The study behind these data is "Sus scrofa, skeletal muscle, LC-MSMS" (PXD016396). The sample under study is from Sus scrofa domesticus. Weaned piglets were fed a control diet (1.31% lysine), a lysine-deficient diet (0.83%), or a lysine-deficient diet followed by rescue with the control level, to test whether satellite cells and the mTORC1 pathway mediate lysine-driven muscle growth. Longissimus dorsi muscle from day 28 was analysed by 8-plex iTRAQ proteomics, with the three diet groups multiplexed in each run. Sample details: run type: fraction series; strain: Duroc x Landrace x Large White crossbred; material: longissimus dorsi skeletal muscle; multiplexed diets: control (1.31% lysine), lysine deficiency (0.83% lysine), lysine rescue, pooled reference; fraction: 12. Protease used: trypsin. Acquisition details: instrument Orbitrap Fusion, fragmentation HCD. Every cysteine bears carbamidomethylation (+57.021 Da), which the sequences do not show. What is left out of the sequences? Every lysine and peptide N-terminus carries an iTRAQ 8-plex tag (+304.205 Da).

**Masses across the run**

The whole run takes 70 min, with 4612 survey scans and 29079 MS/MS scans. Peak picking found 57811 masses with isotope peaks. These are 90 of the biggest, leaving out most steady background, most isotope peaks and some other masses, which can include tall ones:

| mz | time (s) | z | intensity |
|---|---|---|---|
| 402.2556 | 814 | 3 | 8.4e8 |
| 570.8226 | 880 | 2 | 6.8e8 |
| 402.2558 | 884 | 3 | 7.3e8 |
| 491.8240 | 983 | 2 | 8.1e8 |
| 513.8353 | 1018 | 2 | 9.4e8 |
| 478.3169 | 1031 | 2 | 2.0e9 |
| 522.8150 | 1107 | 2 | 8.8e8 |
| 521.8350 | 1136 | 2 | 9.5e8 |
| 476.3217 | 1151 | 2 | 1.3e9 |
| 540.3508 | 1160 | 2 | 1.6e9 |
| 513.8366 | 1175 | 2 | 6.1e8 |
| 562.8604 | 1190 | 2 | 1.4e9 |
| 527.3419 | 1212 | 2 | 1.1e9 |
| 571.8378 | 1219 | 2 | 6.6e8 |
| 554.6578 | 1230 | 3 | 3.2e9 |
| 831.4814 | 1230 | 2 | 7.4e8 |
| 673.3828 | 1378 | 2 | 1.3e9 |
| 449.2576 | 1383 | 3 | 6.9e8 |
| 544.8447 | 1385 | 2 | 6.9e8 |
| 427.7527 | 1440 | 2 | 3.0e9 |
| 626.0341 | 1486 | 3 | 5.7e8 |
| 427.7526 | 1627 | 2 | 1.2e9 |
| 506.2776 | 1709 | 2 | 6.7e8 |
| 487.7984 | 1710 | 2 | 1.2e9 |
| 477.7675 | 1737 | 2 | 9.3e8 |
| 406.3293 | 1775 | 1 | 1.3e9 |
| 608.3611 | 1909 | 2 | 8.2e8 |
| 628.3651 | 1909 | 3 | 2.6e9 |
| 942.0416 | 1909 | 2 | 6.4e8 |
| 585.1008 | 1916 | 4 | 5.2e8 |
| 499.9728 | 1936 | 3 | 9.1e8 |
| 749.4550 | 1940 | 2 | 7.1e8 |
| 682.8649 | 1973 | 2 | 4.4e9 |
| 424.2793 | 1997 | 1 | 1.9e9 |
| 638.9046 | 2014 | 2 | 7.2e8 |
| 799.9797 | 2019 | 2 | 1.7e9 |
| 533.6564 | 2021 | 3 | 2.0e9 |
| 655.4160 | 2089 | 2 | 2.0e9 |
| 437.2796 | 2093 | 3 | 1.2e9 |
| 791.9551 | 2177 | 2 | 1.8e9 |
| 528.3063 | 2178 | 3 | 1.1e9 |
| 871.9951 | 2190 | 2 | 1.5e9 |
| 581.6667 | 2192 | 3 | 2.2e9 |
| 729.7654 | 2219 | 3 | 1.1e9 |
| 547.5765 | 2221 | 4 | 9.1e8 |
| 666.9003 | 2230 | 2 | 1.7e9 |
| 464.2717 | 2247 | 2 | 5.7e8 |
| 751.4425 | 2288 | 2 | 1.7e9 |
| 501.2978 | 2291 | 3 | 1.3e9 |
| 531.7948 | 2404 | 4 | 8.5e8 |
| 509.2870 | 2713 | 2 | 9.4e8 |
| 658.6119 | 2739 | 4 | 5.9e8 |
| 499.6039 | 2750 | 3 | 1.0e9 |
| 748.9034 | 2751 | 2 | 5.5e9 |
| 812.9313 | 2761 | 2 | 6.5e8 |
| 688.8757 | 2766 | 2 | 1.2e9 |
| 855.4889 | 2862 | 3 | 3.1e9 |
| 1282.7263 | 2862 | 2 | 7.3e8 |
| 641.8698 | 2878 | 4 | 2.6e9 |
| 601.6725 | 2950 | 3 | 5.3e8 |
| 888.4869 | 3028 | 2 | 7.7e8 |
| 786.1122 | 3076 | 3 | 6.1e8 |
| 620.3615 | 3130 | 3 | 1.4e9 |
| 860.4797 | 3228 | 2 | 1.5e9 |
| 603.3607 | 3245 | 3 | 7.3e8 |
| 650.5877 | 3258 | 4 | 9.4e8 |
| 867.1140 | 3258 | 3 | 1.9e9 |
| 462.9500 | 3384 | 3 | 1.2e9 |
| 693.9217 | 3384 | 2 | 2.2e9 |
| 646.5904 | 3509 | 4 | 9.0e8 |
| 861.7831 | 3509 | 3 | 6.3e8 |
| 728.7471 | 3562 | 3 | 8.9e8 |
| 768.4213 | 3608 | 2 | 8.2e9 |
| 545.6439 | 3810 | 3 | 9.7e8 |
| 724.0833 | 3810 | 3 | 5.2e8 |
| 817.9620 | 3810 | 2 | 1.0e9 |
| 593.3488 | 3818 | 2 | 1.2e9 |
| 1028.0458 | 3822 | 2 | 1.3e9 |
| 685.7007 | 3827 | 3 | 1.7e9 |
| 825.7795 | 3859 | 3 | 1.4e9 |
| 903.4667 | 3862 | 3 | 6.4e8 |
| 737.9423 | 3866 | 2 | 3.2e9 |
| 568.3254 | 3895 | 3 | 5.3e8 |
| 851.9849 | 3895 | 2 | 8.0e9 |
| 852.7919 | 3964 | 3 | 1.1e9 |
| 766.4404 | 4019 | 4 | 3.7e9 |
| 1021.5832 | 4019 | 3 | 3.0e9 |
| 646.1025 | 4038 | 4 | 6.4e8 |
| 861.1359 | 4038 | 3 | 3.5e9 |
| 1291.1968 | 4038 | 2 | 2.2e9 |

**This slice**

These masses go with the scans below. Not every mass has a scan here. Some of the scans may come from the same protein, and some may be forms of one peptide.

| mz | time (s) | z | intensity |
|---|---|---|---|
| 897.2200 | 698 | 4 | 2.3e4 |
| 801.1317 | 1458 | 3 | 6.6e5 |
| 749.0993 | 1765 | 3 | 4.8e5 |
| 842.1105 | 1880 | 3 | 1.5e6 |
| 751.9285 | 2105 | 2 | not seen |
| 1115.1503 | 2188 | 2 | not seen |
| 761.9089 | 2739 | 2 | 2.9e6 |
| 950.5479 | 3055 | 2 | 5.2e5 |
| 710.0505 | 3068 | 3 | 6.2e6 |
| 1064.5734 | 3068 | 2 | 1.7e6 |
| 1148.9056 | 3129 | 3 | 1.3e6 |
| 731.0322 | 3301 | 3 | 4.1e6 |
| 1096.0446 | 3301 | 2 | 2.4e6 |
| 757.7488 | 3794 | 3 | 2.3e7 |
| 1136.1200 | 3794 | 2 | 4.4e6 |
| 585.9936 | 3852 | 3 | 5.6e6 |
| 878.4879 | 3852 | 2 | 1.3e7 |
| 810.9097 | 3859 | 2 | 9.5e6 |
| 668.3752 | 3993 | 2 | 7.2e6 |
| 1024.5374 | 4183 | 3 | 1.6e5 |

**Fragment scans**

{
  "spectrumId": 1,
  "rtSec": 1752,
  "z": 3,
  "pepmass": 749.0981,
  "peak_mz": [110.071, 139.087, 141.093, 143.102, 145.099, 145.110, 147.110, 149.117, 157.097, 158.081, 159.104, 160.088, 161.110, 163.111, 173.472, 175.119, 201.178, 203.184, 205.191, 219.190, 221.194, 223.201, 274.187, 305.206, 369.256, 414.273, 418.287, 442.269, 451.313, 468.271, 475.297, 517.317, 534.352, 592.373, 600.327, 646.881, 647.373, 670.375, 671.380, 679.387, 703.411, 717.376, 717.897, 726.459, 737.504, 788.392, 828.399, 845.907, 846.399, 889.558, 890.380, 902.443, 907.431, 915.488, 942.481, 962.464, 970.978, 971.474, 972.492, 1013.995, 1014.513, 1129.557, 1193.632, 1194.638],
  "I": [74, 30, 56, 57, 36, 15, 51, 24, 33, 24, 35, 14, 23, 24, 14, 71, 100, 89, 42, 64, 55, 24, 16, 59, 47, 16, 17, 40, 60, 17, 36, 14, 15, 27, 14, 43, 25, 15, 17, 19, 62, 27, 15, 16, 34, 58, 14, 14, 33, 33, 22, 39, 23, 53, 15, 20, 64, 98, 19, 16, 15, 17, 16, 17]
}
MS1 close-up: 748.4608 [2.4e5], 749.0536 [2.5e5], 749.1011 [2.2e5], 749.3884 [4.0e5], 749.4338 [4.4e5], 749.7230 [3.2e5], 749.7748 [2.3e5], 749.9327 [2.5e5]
Suggested sequence: KPDTIEVQQM[Oxidation]K, high
Labelled peaks: 369.256 b1++, 451.313 y1, 475.297 b3++, 534.352 y2-CH4SO, 646.881 b6++, 737.504 b1

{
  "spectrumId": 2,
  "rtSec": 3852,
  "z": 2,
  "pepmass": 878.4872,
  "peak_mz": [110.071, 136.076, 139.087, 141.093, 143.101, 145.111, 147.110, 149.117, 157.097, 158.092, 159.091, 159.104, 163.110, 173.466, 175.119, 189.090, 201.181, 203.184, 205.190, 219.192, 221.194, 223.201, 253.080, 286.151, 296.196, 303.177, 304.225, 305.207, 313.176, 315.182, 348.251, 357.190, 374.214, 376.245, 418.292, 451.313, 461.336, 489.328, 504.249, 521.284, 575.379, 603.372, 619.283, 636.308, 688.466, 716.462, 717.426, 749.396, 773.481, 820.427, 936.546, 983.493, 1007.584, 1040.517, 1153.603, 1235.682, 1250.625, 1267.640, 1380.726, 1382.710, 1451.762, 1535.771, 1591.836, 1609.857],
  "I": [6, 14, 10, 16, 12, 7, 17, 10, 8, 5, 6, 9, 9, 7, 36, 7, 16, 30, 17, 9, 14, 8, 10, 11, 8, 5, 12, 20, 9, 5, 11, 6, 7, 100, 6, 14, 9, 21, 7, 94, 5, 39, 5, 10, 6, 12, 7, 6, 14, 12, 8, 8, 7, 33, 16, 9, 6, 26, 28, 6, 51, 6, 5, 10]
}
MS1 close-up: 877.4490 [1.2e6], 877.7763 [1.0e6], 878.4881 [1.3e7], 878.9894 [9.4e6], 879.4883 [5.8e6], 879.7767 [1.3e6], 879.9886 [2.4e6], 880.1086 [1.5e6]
Suggested sequence: ALNLGYALDFAQR, very high
Labelled peaks: 136.076 imm Y, 158.092 y1-NH3, 175.119 y1, 286.151 y2-NH3, 303.177 y2, 348.251 a1, 357.190 y3-NH3, 374.214 y3, 376.245 b1, 461.336 a2, 489.328 b2, 504.249 y4-NH3, 521.284 y4, 575.379 a3, 603.372 b3, 619.283 y5-NH3, 636.308 y5, 688.466 a4, 716.462 b4, 749.396 y6, 773.481 b5, 820.427 y7, 936.546 b6, 983.493 y8, 1007.584 b7, 1040.517 y9, 1153.603 y10, 1235.682 b9, 1250.625 y11-NH3, 1267.640 y11, 1380.726 y12

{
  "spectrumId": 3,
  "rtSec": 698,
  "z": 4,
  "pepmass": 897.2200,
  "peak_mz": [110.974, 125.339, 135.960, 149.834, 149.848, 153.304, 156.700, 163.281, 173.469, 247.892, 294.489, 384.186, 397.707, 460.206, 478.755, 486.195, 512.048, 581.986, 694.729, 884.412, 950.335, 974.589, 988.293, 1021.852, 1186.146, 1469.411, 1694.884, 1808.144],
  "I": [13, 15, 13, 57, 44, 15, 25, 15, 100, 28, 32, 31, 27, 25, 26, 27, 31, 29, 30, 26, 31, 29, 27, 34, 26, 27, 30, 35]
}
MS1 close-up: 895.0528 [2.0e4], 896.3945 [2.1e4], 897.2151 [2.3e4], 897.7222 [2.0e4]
Suggested sequence: no reliable match

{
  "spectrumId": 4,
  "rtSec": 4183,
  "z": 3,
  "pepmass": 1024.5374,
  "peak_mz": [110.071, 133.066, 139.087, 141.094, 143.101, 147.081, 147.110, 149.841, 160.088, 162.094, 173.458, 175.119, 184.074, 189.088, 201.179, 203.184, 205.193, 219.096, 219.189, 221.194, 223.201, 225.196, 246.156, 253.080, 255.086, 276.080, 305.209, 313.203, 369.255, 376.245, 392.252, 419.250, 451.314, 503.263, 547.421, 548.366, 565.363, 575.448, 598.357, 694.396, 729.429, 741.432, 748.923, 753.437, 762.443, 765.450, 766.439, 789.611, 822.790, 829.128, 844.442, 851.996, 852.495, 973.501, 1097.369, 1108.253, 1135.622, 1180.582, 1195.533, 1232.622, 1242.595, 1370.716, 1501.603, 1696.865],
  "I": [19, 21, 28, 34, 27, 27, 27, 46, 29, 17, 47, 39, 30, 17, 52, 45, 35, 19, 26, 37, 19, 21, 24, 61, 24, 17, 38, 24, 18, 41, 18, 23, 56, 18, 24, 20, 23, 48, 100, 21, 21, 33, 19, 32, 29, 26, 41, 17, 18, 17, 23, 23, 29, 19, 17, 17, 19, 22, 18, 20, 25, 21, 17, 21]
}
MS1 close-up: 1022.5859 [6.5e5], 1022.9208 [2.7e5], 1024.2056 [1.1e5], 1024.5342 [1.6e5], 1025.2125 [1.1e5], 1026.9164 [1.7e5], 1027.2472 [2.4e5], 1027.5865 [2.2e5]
Suggested sequence: unidentified

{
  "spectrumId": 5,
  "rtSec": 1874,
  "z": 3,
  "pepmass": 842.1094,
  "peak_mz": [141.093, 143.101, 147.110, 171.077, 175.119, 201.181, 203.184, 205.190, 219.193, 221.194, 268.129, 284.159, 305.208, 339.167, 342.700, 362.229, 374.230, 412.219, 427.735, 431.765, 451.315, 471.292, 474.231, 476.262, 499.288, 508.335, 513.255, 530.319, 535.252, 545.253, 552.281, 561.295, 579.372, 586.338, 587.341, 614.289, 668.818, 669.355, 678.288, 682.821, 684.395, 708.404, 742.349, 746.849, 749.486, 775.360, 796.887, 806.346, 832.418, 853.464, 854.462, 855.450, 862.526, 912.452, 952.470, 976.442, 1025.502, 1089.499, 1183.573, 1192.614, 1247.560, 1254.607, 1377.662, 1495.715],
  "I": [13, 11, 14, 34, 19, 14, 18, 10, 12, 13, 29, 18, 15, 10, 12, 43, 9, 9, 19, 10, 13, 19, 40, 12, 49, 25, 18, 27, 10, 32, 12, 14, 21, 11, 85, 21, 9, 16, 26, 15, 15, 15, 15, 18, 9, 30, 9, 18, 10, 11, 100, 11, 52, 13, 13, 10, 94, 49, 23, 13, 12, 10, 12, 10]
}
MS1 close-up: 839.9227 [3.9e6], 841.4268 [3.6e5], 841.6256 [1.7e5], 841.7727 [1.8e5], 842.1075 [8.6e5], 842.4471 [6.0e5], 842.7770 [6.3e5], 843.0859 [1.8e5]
Suggested sequence: GHP[Oxidation]GP[Oxidation]P[Oxidation]GP[Oxidation]P[Oxidation]GEQGLP[Oxidation]GLAGK, moderate
Labelled peaks: 284.159 GLP[Oxidation] internal, 305.208 tag ion, 362.229 b1, 412.219 QGLP[Oxidation] internal, 431.765 y6++, 451.315 y1, 471.292 a2, 499.288 b2, 508.335 y2, 579.372 y3, 669.355 b4, 682.821 b11++, 746.849 b12++, 749.486 y5, 775.360 b13++, 862.526 y6, 952.470 b7

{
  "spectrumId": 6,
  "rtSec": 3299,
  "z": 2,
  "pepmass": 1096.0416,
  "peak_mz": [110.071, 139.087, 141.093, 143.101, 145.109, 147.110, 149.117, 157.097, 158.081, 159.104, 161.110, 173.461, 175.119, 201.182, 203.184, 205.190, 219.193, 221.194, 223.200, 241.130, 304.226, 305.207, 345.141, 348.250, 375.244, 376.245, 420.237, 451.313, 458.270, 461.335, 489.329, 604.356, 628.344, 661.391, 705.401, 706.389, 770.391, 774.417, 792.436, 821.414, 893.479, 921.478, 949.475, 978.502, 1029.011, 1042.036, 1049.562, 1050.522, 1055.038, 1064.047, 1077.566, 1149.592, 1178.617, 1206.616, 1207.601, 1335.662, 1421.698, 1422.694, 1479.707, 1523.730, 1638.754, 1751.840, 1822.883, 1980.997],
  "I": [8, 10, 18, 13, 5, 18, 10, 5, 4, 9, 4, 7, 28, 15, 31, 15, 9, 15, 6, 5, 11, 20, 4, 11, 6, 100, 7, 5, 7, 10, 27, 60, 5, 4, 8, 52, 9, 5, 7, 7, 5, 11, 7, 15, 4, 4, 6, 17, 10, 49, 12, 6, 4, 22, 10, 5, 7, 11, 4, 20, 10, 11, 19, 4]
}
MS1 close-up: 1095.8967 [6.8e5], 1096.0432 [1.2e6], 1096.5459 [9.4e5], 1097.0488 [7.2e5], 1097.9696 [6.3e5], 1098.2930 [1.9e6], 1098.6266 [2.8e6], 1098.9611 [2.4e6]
Suggested sequence: ALDTSEGVTQDTFSLM[Oxidation]R, very high
Labelled peaks: 175.119 y1, 345.141 TQD internal, 348.250 a1, 376.245 b1, 458.270 y4-CH4SO, 461.335 a2, 489.329 b2, 604.356 b3, 705.401 b4, 770.391 y6, 774.417 b5-H2O, 792.436 b5, 821.414 y7-CH4SO, 893.479 a6, 921.478 b6, 978.502 b7, 1050.522 y9-CH4SO, 1064.047 p-CH4SO++, 1077.566 b8, 1178.617 b9, 1421.698 b11, 1422.694 b11 iso1, 1523.730 y14-CH4SO, 1638.754 y15-CH4SO, 1751.840 y16-CH4SO

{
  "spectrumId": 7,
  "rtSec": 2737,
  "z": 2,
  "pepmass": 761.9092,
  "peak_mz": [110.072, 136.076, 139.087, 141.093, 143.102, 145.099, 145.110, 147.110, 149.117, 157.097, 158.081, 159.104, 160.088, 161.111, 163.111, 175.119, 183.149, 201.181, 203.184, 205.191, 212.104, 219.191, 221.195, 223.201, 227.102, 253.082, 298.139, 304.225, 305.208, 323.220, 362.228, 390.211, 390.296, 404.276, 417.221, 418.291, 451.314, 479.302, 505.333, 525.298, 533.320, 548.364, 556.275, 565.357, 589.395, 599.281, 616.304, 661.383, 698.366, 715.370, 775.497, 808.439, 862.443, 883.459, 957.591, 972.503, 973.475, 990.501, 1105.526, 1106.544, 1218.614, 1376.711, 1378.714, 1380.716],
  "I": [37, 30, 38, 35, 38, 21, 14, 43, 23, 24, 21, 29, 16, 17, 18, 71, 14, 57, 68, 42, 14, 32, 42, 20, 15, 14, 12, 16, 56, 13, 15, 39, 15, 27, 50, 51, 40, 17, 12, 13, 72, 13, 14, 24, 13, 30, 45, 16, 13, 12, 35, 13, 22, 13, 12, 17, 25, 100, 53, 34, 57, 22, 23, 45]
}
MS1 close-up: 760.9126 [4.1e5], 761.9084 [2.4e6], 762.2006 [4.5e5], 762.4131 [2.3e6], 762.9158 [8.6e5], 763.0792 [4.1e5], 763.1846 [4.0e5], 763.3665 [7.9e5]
Suggested sequence: LN[Deamidated]QFVPEAGSR, very high
Labelled peaks: 175.119 y1, 298.139 PEA internal, 390.211 y4, 390.296 a1, 418.291 b1, 505.333 a2, 533.320 b2, 599.281 y6-NH3, 616.304 y6, 661.383 b3, 715.370 y7, 808.439 b4, 862.443 y8, 972.503 y9-H2O, 973.475 y9-NH3, 990.501 y9, 1105.526 y10

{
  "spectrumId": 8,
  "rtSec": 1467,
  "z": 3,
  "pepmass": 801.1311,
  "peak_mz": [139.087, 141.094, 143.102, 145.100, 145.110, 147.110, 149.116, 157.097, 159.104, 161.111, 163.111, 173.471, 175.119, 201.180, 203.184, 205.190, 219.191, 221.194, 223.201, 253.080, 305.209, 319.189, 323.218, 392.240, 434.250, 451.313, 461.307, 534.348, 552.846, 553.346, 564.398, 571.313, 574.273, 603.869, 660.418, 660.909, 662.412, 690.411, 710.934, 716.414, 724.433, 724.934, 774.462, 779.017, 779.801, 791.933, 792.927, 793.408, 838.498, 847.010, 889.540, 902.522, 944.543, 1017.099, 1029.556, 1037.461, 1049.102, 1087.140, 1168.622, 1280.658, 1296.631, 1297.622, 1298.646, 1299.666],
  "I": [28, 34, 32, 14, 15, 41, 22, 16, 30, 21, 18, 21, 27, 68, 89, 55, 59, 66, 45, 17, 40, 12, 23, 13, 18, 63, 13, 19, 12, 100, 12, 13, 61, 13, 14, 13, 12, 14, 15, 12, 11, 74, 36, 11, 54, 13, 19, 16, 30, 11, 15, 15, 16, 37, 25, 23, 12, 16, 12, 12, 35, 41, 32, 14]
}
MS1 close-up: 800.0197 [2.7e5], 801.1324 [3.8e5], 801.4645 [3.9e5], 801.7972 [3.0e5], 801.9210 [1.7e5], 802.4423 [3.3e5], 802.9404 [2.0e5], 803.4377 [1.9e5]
Compared with scan 1, this peptide measures about 156.10 Da heavier. The peaks in common include that scan's y1. Shifted by that mass, divided by the ion's charge: that scan's b3++ to 553.346 (b4++ here), b6++ to 724.934 (b7++ here).
Suggested sequence: RKPDTIEVQQM[Oxidation]K, very high
Labelled peaks: 305.209 tag ion, 451.313 y1, 461.307 b1, 534.348 y2-CH4SO, 553.346 b4++, 603.869 b5++, 660.418 b6++, 662.412 y3-CH4SO, 716.414 b7-NH3++, 724.934 b7++, 774.462 b8++, 779.801 p-CH4SO+++, 838.498 b9++, 902.522 b10++

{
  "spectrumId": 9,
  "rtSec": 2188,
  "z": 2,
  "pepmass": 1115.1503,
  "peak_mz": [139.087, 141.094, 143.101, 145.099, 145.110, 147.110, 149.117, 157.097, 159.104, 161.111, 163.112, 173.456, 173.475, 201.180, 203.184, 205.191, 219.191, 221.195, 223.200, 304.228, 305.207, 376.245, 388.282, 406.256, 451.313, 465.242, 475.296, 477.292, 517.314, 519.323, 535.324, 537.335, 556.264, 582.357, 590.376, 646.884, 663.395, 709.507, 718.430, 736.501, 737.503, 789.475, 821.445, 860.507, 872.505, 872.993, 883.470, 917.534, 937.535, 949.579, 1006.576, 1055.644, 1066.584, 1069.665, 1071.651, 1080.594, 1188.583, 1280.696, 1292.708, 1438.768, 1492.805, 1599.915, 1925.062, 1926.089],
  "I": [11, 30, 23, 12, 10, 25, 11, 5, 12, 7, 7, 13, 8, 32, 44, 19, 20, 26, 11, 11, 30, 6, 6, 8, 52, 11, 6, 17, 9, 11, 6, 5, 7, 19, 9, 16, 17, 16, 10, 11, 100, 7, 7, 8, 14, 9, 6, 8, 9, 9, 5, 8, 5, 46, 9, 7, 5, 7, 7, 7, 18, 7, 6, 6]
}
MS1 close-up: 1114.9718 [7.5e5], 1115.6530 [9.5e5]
Compared with scan 1, this peptide measures about 15.99 Da lighter. The peaks in common include that scan's b1, b6++ and y1.
Suggested sequence: KPDTIEVQQMK, very high
Labelled peaks: 305.207 tag ion, 451.313 y1, 582.357 y2, 646.884 b6++, 709.507 a1, 737.503 b1, 821.445 y4-NH3, 937.535 y5, 949.579 b3, 1066.584 y6, 1280.696 y8, 1492.805 y10

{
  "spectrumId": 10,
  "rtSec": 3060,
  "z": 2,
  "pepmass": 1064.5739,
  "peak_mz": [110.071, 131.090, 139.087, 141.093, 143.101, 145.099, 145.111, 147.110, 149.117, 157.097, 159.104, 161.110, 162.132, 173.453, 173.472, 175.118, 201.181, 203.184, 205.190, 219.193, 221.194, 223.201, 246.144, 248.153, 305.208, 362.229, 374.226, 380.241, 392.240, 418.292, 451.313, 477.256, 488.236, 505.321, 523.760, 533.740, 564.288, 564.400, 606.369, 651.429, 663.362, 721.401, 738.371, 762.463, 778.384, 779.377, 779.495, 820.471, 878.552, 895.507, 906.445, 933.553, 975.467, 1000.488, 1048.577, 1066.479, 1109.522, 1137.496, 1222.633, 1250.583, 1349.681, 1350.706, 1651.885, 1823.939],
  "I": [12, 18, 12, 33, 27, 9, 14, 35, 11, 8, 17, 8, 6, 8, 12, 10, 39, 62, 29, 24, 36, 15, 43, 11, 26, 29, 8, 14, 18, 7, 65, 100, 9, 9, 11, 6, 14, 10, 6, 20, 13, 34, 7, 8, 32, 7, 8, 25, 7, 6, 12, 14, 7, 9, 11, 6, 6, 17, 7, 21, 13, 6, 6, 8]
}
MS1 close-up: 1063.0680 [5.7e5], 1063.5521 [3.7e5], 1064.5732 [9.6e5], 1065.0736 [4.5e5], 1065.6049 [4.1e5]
Suggested sequence: GDSVDQCALVQSIK, very high
Labelled peaks: 305.208 tag ion, 362.229 b1, 451.313 y1, 477.256 b2, 564.288 b3, 564.400 y2, 651.429 y3, 663.362 b4, 762.463 y4-NH3, 778.384 b5, 779.495 y4, 878.552 y5, 906.445 b6, 1066.479 b7, 1137.496 b8, 1250.583 b9, 1349.681 b10, 1651.885 y12

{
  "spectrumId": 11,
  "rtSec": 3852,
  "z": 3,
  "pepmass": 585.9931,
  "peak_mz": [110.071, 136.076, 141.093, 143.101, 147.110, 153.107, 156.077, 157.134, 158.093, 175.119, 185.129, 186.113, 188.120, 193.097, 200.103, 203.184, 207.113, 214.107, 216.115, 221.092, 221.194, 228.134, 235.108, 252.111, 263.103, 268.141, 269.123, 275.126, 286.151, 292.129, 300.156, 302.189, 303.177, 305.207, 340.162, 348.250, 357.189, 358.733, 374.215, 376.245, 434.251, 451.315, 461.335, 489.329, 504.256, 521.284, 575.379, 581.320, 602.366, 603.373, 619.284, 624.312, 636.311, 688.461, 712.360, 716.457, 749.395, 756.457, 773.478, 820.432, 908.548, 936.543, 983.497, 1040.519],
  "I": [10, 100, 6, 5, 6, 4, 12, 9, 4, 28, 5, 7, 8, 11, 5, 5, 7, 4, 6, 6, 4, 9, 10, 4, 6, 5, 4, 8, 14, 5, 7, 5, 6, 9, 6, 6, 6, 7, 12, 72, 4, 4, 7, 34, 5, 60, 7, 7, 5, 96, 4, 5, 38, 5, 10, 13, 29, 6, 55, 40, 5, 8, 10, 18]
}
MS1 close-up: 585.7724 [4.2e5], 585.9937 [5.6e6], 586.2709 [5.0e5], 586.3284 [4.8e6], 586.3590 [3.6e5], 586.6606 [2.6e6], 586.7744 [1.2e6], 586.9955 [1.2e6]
Same neutral mass as scan 2, in a different charge state and at about the same time. The peaks in common include scan 2's y2, y3, y4, y5, y6, y7, y8 and y9.
Suggested sequence: ALNLGYALDFAQR, very high
Labelled peaks: 136.076 imm Y, 157.134 AL-CO internal, 158.093 y1-NH3, 175.119 y1, 185.129 AL internal, 193.097 GY-CO internal, 200.103 AQ internal, 207.113 YA-CO internal, 221.092 GY internal, 228.134 LN internal, 235.108 YA internal, 263.103 DF internal, 286.151 y2-NH3, 292.129 GYA internal, 300.156 ALD internal, 303.177 y2, 357.189 y3-NH3, 374.215 y3, 461.335 a2, 489.329 b2, 504.256 y4-NH3, 521.284 y4, 575.379 a3, 603.373 b3, 619.284 y5-NH3, 636.311 y5, 716.457 b4, 749.395 y6, 756.457 b5-NH3, 773.478 b5, 820.432 y7, 908.548 a6, 936.543 b6, 983.497 y8, 1040.519 y9

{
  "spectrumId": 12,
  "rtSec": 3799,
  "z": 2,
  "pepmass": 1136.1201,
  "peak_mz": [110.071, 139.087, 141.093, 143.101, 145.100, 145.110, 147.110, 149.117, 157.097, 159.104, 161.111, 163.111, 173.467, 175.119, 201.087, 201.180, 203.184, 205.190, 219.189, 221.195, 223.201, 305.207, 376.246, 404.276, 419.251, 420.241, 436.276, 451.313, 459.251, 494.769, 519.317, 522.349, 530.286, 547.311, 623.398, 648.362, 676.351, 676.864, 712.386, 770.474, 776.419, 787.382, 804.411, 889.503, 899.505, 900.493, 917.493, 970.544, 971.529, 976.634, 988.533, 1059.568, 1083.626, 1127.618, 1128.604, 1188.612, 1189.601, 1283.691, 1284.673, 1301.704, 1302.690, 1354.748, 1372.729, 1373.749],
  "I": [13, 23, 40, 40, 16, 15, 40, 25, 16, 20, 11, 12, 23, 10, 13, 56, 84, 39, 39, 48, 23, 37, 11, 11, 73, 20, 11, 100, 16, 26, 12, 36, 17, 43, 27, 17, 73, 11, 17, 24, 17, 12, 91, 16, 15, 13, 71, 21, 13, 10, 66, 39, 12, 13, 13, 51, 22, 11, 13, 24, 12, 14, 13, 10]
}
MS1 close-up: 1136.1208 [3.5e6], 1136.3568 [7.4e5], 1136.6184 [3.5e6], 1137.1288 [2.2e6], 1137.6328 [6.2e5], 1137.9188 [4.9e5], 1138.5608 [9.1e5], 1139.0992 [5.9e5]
Suggested sequence: NQEQLAAELAEFTAK, very high
Labelled peaks: 201.087 AE internal, 419.251 b1, 451.313 y1, 519.317 a2, 522.349 y2, 530.286 b2-NH3, 547.311 b2, 623.398 y3, 648.362 a3, 676.351 b3, 770.474 y4, 776.419 a4, 787.382 b4-NH3, 804.411 b4, 889.503 a5, 899.505 y5, 917.493 b5, 970.544 y6, 988.533 b6, 1059.568 b7, 1083.626 y7, 1127.618 p-NH3++, 1188.612 b8, 1283.691 y9, 1284.673 b9-NH3, 1301.704 b9, 1354.748 y10, 1372.729 b10

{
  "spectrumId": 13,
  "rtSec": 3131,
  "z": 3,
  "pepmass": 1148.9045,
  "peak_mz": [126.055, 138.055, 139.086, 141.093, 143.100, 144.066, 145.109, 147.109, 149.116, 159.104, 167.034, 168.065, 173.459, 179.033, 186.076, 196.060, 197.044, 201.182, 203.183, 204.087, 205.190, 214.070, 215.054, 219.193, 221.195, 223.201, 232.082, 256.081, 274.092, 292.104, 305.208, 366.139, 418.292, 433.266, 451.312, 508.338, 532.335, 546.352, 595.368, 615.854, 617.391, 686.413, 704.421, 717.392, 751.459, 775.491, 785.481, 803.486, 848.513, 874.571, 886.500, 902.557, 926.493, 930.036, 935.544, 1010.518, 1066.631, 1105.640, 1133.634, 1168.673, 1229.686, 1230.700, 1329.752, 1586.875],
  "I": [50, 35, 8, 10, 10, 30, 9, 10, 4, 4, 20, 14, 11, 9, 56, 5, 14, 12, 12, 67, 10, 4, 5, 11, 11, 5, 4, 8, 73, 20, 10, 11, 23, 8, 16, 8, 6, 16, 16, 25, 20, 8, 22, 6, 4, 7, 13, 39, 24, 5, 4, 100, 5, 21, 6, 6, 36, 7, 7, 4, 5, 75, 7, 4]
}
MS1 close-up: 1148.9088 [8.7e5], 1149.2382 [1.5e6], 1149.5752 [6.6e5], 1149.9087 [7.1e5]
Suggested sequence: LQASVVPPTSPGVSGK + O-linked sugar of composition HexNAc2Hex2NeuAc2 (+1312.455 Da) (site open), high
Labelled peaks: 138.055 oxonium HexNAc fragment, 144.066 oxonium HexNAc fragment, 168.065 oxonium HexNAc-2H2O, 186.076 oxonium HexNAc-H2O, 204.087 oxonium HexNAc, 274.092 oxonium NeuAc-H2O, 292.104 oxonium NeuAc, 366.139 oxonium HexHexNAc, 418.292 b1, 451.312 y1, 508.338 y2, 546.352 b2, 595.368 y3, 615.854 y10++, 617.391 b3, 686.413 b4-H2O, 704.421 b4, 751.459 y5, 775.491 a5, 785.481 b5-H2O, 803.486 b5, 848.513 y6, 902.557 b6, 935.544 y7, 1066.631 Y0++, 1133.634 y9, 1230.700 y10, 1329.752 y11, 1586.875 y14

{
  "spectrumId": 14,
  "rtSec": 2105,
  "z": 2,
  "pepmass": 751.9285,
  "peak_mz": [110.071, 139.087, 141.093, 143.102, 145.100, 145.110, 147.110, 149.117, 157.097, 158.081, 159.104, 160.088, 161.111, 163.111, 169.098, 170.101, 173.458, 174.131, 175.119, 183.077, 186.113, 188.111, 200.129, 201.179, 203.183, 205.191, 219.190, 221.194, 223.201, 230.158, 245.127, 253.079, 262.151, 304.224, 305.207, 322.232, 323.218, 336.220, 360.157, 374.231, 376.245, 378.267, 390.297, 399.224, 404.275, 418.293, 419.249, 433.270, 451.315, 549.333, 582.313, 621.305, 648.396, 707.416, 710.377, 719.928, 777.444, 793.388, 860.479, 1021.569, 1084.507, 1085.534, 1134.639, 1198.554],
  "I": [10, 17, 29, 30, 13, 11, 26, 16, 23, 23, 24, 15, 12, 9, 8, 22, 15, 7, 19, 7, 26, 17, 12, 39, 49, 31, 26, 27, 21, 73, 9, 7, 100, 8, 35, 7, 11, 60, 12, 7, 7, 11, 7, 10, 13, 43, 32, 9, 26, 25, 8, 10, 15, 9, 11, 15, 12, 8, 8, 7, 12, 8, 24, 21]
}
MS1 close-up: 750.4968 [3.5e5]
Suggested sequence: no confident match

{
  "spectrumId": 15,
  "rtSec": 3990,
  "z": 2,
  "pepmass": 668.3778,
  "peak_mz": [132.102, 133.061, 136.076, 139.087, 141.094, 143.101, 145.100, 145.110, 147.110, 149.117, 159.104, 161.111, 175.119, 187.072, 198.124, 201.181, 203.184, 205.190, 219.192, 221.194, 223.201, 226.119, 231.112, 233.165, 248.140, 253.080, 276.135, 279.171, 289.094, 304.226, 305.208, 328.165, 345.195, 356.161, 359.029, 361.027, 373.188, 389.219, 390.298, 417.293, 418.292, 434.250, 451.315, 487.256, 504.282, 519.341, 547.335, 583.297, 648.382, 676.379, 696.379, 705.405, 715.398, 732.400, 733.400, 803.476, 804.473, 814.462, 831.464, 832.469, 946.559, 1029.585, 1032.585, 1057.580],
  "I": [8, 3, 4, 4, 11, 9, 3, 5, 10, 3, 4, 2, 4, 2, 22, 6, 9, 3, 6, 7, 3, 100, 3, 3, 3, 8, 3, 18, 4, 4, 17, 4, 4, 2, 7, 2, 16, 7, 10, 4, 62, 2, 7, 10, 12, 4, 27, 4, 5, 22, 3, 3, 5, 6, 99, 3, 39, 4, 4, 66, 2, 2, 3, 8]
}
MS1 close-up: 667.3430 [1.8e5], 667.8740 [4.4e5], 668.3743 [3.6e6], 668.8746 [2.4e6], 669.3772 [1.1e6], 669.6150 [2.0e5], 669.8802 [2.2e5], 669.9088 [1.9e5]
Suggested sequence: IEEGVPQFL, very high
Labelled peaks: 132.102 y1, 187.072 EG internal, 198.124 PQ-CO internal, 226.119 PQ internal, 248.140 QF-CO internal, 276.135 QF internal, 279.171 y2, 373.188 PQF internal, 389.219 y3-H2O, 390.298 a1, 418.292 b1, 487.256 y4-NH3, 504.282 y4, 519.341 a2, 547.335 b2, 648.382 a3, 676.379 b3, 705.405 a4, 715.398 b4-H2O, 733.400 b4, 804.473 a5, 814.462 b5-H2O, 832.469 b5, 1029.585 a7, 1057.580 b7

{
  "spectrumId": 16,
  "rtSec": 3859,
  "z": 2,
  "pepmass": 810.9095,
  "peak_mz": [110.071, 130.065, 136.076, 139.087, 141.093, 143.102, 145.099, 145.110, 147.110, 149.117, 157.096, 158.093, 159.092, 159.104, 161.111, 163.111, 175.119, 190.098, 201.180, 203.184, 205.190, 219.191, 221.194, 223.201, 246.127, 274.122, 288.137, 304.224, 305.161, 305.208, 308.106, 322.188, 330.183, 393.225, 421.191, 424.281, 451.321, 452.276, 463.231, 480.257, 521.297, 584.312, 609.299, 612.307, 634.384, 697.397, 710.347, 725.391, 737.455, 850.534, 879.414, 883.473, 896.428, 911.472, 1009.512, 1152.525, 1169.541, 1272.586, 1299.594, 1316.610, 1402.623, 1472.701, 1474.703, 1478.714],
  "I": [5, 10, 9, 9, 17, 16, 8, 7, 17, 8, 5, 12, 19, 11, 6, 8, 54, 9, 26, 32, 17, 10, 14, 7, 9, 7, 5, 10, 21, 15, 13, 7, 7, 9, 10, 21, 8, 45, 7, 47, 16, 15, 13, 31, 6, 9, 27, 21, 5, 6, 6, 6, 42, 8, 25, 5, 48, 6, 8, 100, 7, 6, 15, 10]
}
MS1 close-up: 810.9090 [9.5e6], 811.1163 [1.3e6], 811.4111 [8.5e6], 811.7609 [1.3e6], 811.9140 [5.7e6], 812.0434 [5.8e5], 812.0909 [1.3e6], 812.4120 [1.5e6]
Suggested sequence: FCIWTESAFR, very high
Labelled peaks: 158.093 y1-NH3, 159.092 imm W, 175.119 y1, 246.127 CI-CO internal, 274.122 CI internal, 288.137 WT internal, 305.161 y2-NH3, 322.188 y2, 393.225 y3, 463.231 y4-NH3, 480.257 y4, 584.312 a2, 609.299 y5, 612.307 b2, 697.397 a3, 710.347 y6, 725.391 b3, 896.428 y7, 911.472 b4, 1009.512 y8, 1152.525 y9-NH3, 1169.541 y9

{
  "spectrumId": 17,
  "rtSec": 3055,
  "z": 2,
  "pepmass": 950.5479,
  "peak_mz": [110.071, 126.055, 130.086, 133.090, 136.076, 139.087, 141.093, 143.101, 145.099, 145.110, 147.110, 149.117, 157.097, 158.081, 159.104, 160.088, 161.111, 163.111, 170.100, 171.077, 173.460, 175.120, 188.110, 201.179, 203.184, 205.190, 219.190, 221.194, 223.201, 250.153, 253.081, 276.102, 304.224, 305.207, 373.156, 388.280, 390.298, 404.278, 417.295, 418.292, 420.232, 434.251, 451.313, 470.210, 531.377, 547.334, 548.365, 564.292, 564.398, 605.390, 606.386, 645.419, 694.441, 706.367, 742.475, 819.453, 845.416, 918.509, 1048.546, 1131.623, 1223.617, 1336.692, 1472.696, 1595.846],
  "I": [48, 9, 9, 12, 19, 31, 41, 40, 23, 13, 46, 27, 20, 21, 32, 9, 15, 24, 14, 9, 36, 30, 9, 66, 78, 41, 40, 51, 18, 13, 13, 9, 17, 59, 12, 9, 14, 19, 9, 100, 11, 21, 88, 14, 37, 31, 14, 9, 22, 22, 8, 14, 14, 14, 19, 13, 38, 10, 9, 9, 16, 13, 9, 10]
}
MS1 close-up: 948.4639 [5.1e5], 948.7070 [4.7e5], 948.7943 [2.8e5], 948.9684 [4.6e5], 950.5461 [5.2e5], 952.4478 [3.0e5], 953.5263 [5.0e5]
Suggested sequence: IIYNEDNGIIK, very high
Labelled peaks: 136.076 imm Y, 390.298 a1, 418.292 b1, 451.313 y1, 531.377 b2, 564.398 y2, 694.441 b3, 1223.617 b8, 1336.692 b9

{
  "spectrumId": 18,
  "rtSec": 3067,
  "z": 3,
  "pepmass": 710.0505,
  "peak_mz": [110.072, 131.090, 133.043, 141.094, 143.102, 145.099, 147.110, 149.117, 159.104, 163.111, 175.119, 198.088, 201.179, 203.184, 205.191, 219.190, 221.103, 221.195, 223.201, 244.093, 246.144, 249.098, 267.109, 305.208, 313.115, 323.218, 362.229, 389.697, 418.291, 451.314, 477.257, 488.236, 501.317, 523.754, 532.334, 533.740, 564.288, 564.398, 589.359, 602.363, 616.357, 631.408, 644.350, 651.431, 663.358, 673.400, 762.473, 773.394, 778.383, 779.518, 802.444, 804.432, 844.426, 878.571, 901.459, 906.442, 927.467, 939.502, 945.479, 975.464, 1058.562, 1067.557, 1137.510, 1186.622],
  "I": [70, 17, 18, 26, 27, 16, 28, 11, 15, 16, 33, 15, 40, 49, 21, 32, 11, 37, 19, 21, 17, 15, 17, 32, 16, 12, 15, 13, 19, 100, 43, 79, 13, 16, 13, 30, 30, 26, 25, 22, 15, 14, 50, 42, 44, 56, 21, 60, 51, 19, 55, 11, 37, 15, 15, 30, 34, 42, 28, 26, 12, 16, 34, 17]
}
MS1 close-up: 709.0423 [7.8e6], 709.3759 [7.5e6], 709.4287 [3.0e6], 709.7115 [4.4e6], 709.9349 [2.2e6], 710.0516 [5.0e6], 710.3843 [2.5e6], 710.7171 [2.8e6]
The same neutral mass as scan 10, at another charge and at about the same time. Shared peaks include scan 10's b3, b4, b5, b6, b8, y1, y2 and y3.
Suggested sequence: GDSVDQCALVQSIK, very high
Labelled peaks: 133.043 imm C(cam), 362.229 b1, 451.314 y1, 477.257 b2, 564.288 b3, 564.398 y2, 651.431 y3, 663.358 b4, 778.383 b5, 906.442 b6, 1137.510 b8

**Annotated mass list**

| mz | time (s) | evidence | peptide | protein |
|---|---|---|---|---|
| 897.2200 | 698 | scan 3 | unlabelled | - |
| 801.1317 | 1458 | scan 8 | RKPDTIEVQQM[Oxidation]K | RDX (or a close relative) |
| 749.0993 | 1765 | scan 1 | KPDTIEVQQM[Oxidation]K | RDX (or a close relative) |
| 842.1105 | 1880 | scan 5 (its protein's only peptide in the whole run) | GHP[Oxidation]GP[Oxidation]P[Oxidation]GP[Oxidation]P[Oxidation]GEQGLP[Oxidation]GLAGK (uncertain) | Fibrillar collagen NC1 domain-containing protein (A0A8D1RWC2), if the peptide is right (rests on one peptide) |
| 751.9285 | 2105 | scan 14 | unlabelled | - |
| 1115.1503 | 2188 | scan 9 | KPDTIEVQQMK | RDX (or a close relative) |
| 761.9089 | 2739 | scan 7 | LN[Deamidated]QFVPEAGSR | COL6A3 |
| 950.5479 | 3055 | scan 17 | IIYNEDNGIIK | RPL4 |
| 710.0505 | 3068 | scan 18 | GDSVDQCALVQSIK | COL6A3 |
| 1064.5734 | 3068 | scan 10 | GDSVDQCALVQSIK | COL6A3 |
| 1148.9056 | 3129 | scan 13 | LQASVVPPTSPGVSGK with O-linked sugar of composition HexNAc2Hex2NeuAc2 (+1312.455 Da) (unlocalised) | COL6A3 |
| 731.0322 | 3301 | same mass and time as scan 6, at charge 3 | ALDTSEGVTQDTFSLM[Oxidation]R | COL6A3 |
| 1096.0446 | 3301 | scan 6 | ALDTSEGVTQDTFSLM[Oxidation]R | COL6A3 |
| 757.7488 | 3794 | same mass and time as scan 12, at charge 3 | NQEQLAAELAEFTAK | RDX |
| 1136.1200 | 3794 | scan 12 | NQEQLAAELAEFTAK | RDX |
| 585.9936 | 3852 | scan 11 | ALNLGYALDFAQR | COL6A3 |
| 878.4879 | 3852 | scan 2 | ALNLGYALDFAQR | COL6A3 |
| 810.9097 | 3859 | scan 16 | FCIWTESAFR | RPL4 |
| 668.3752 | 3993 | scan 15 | IEEGVPQFL | COL6A3 |
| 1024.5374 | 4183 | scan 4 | unlabelled | - |

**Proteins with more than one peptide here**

- Scans 1, 8, 9 and 12: 3 peptides of Radixin (RDX, P26044). These scans cover residues 295-306 and 413-427 of its 583 residues. 2 of the peptides could also come from a close relative.
- Scans 2, 6, 7, 10, 11, 13, 15 and 18: 6 peptides of Collagen alpha-3(VI) chain (COL6A3, A0A8D0XST9). These scans cover residues 912-924, 1215-1230, 1331-1339, 1727-1737, 2370-2383 and 2405-2421 of its 3191 residues.
- Scans 16 and 17: 2 peptides of Large ribosomal subunit protein uL4 (RPL4, A0A0B8RT95). These scans cover residues 209-219 and 249-258 of its 427 residues.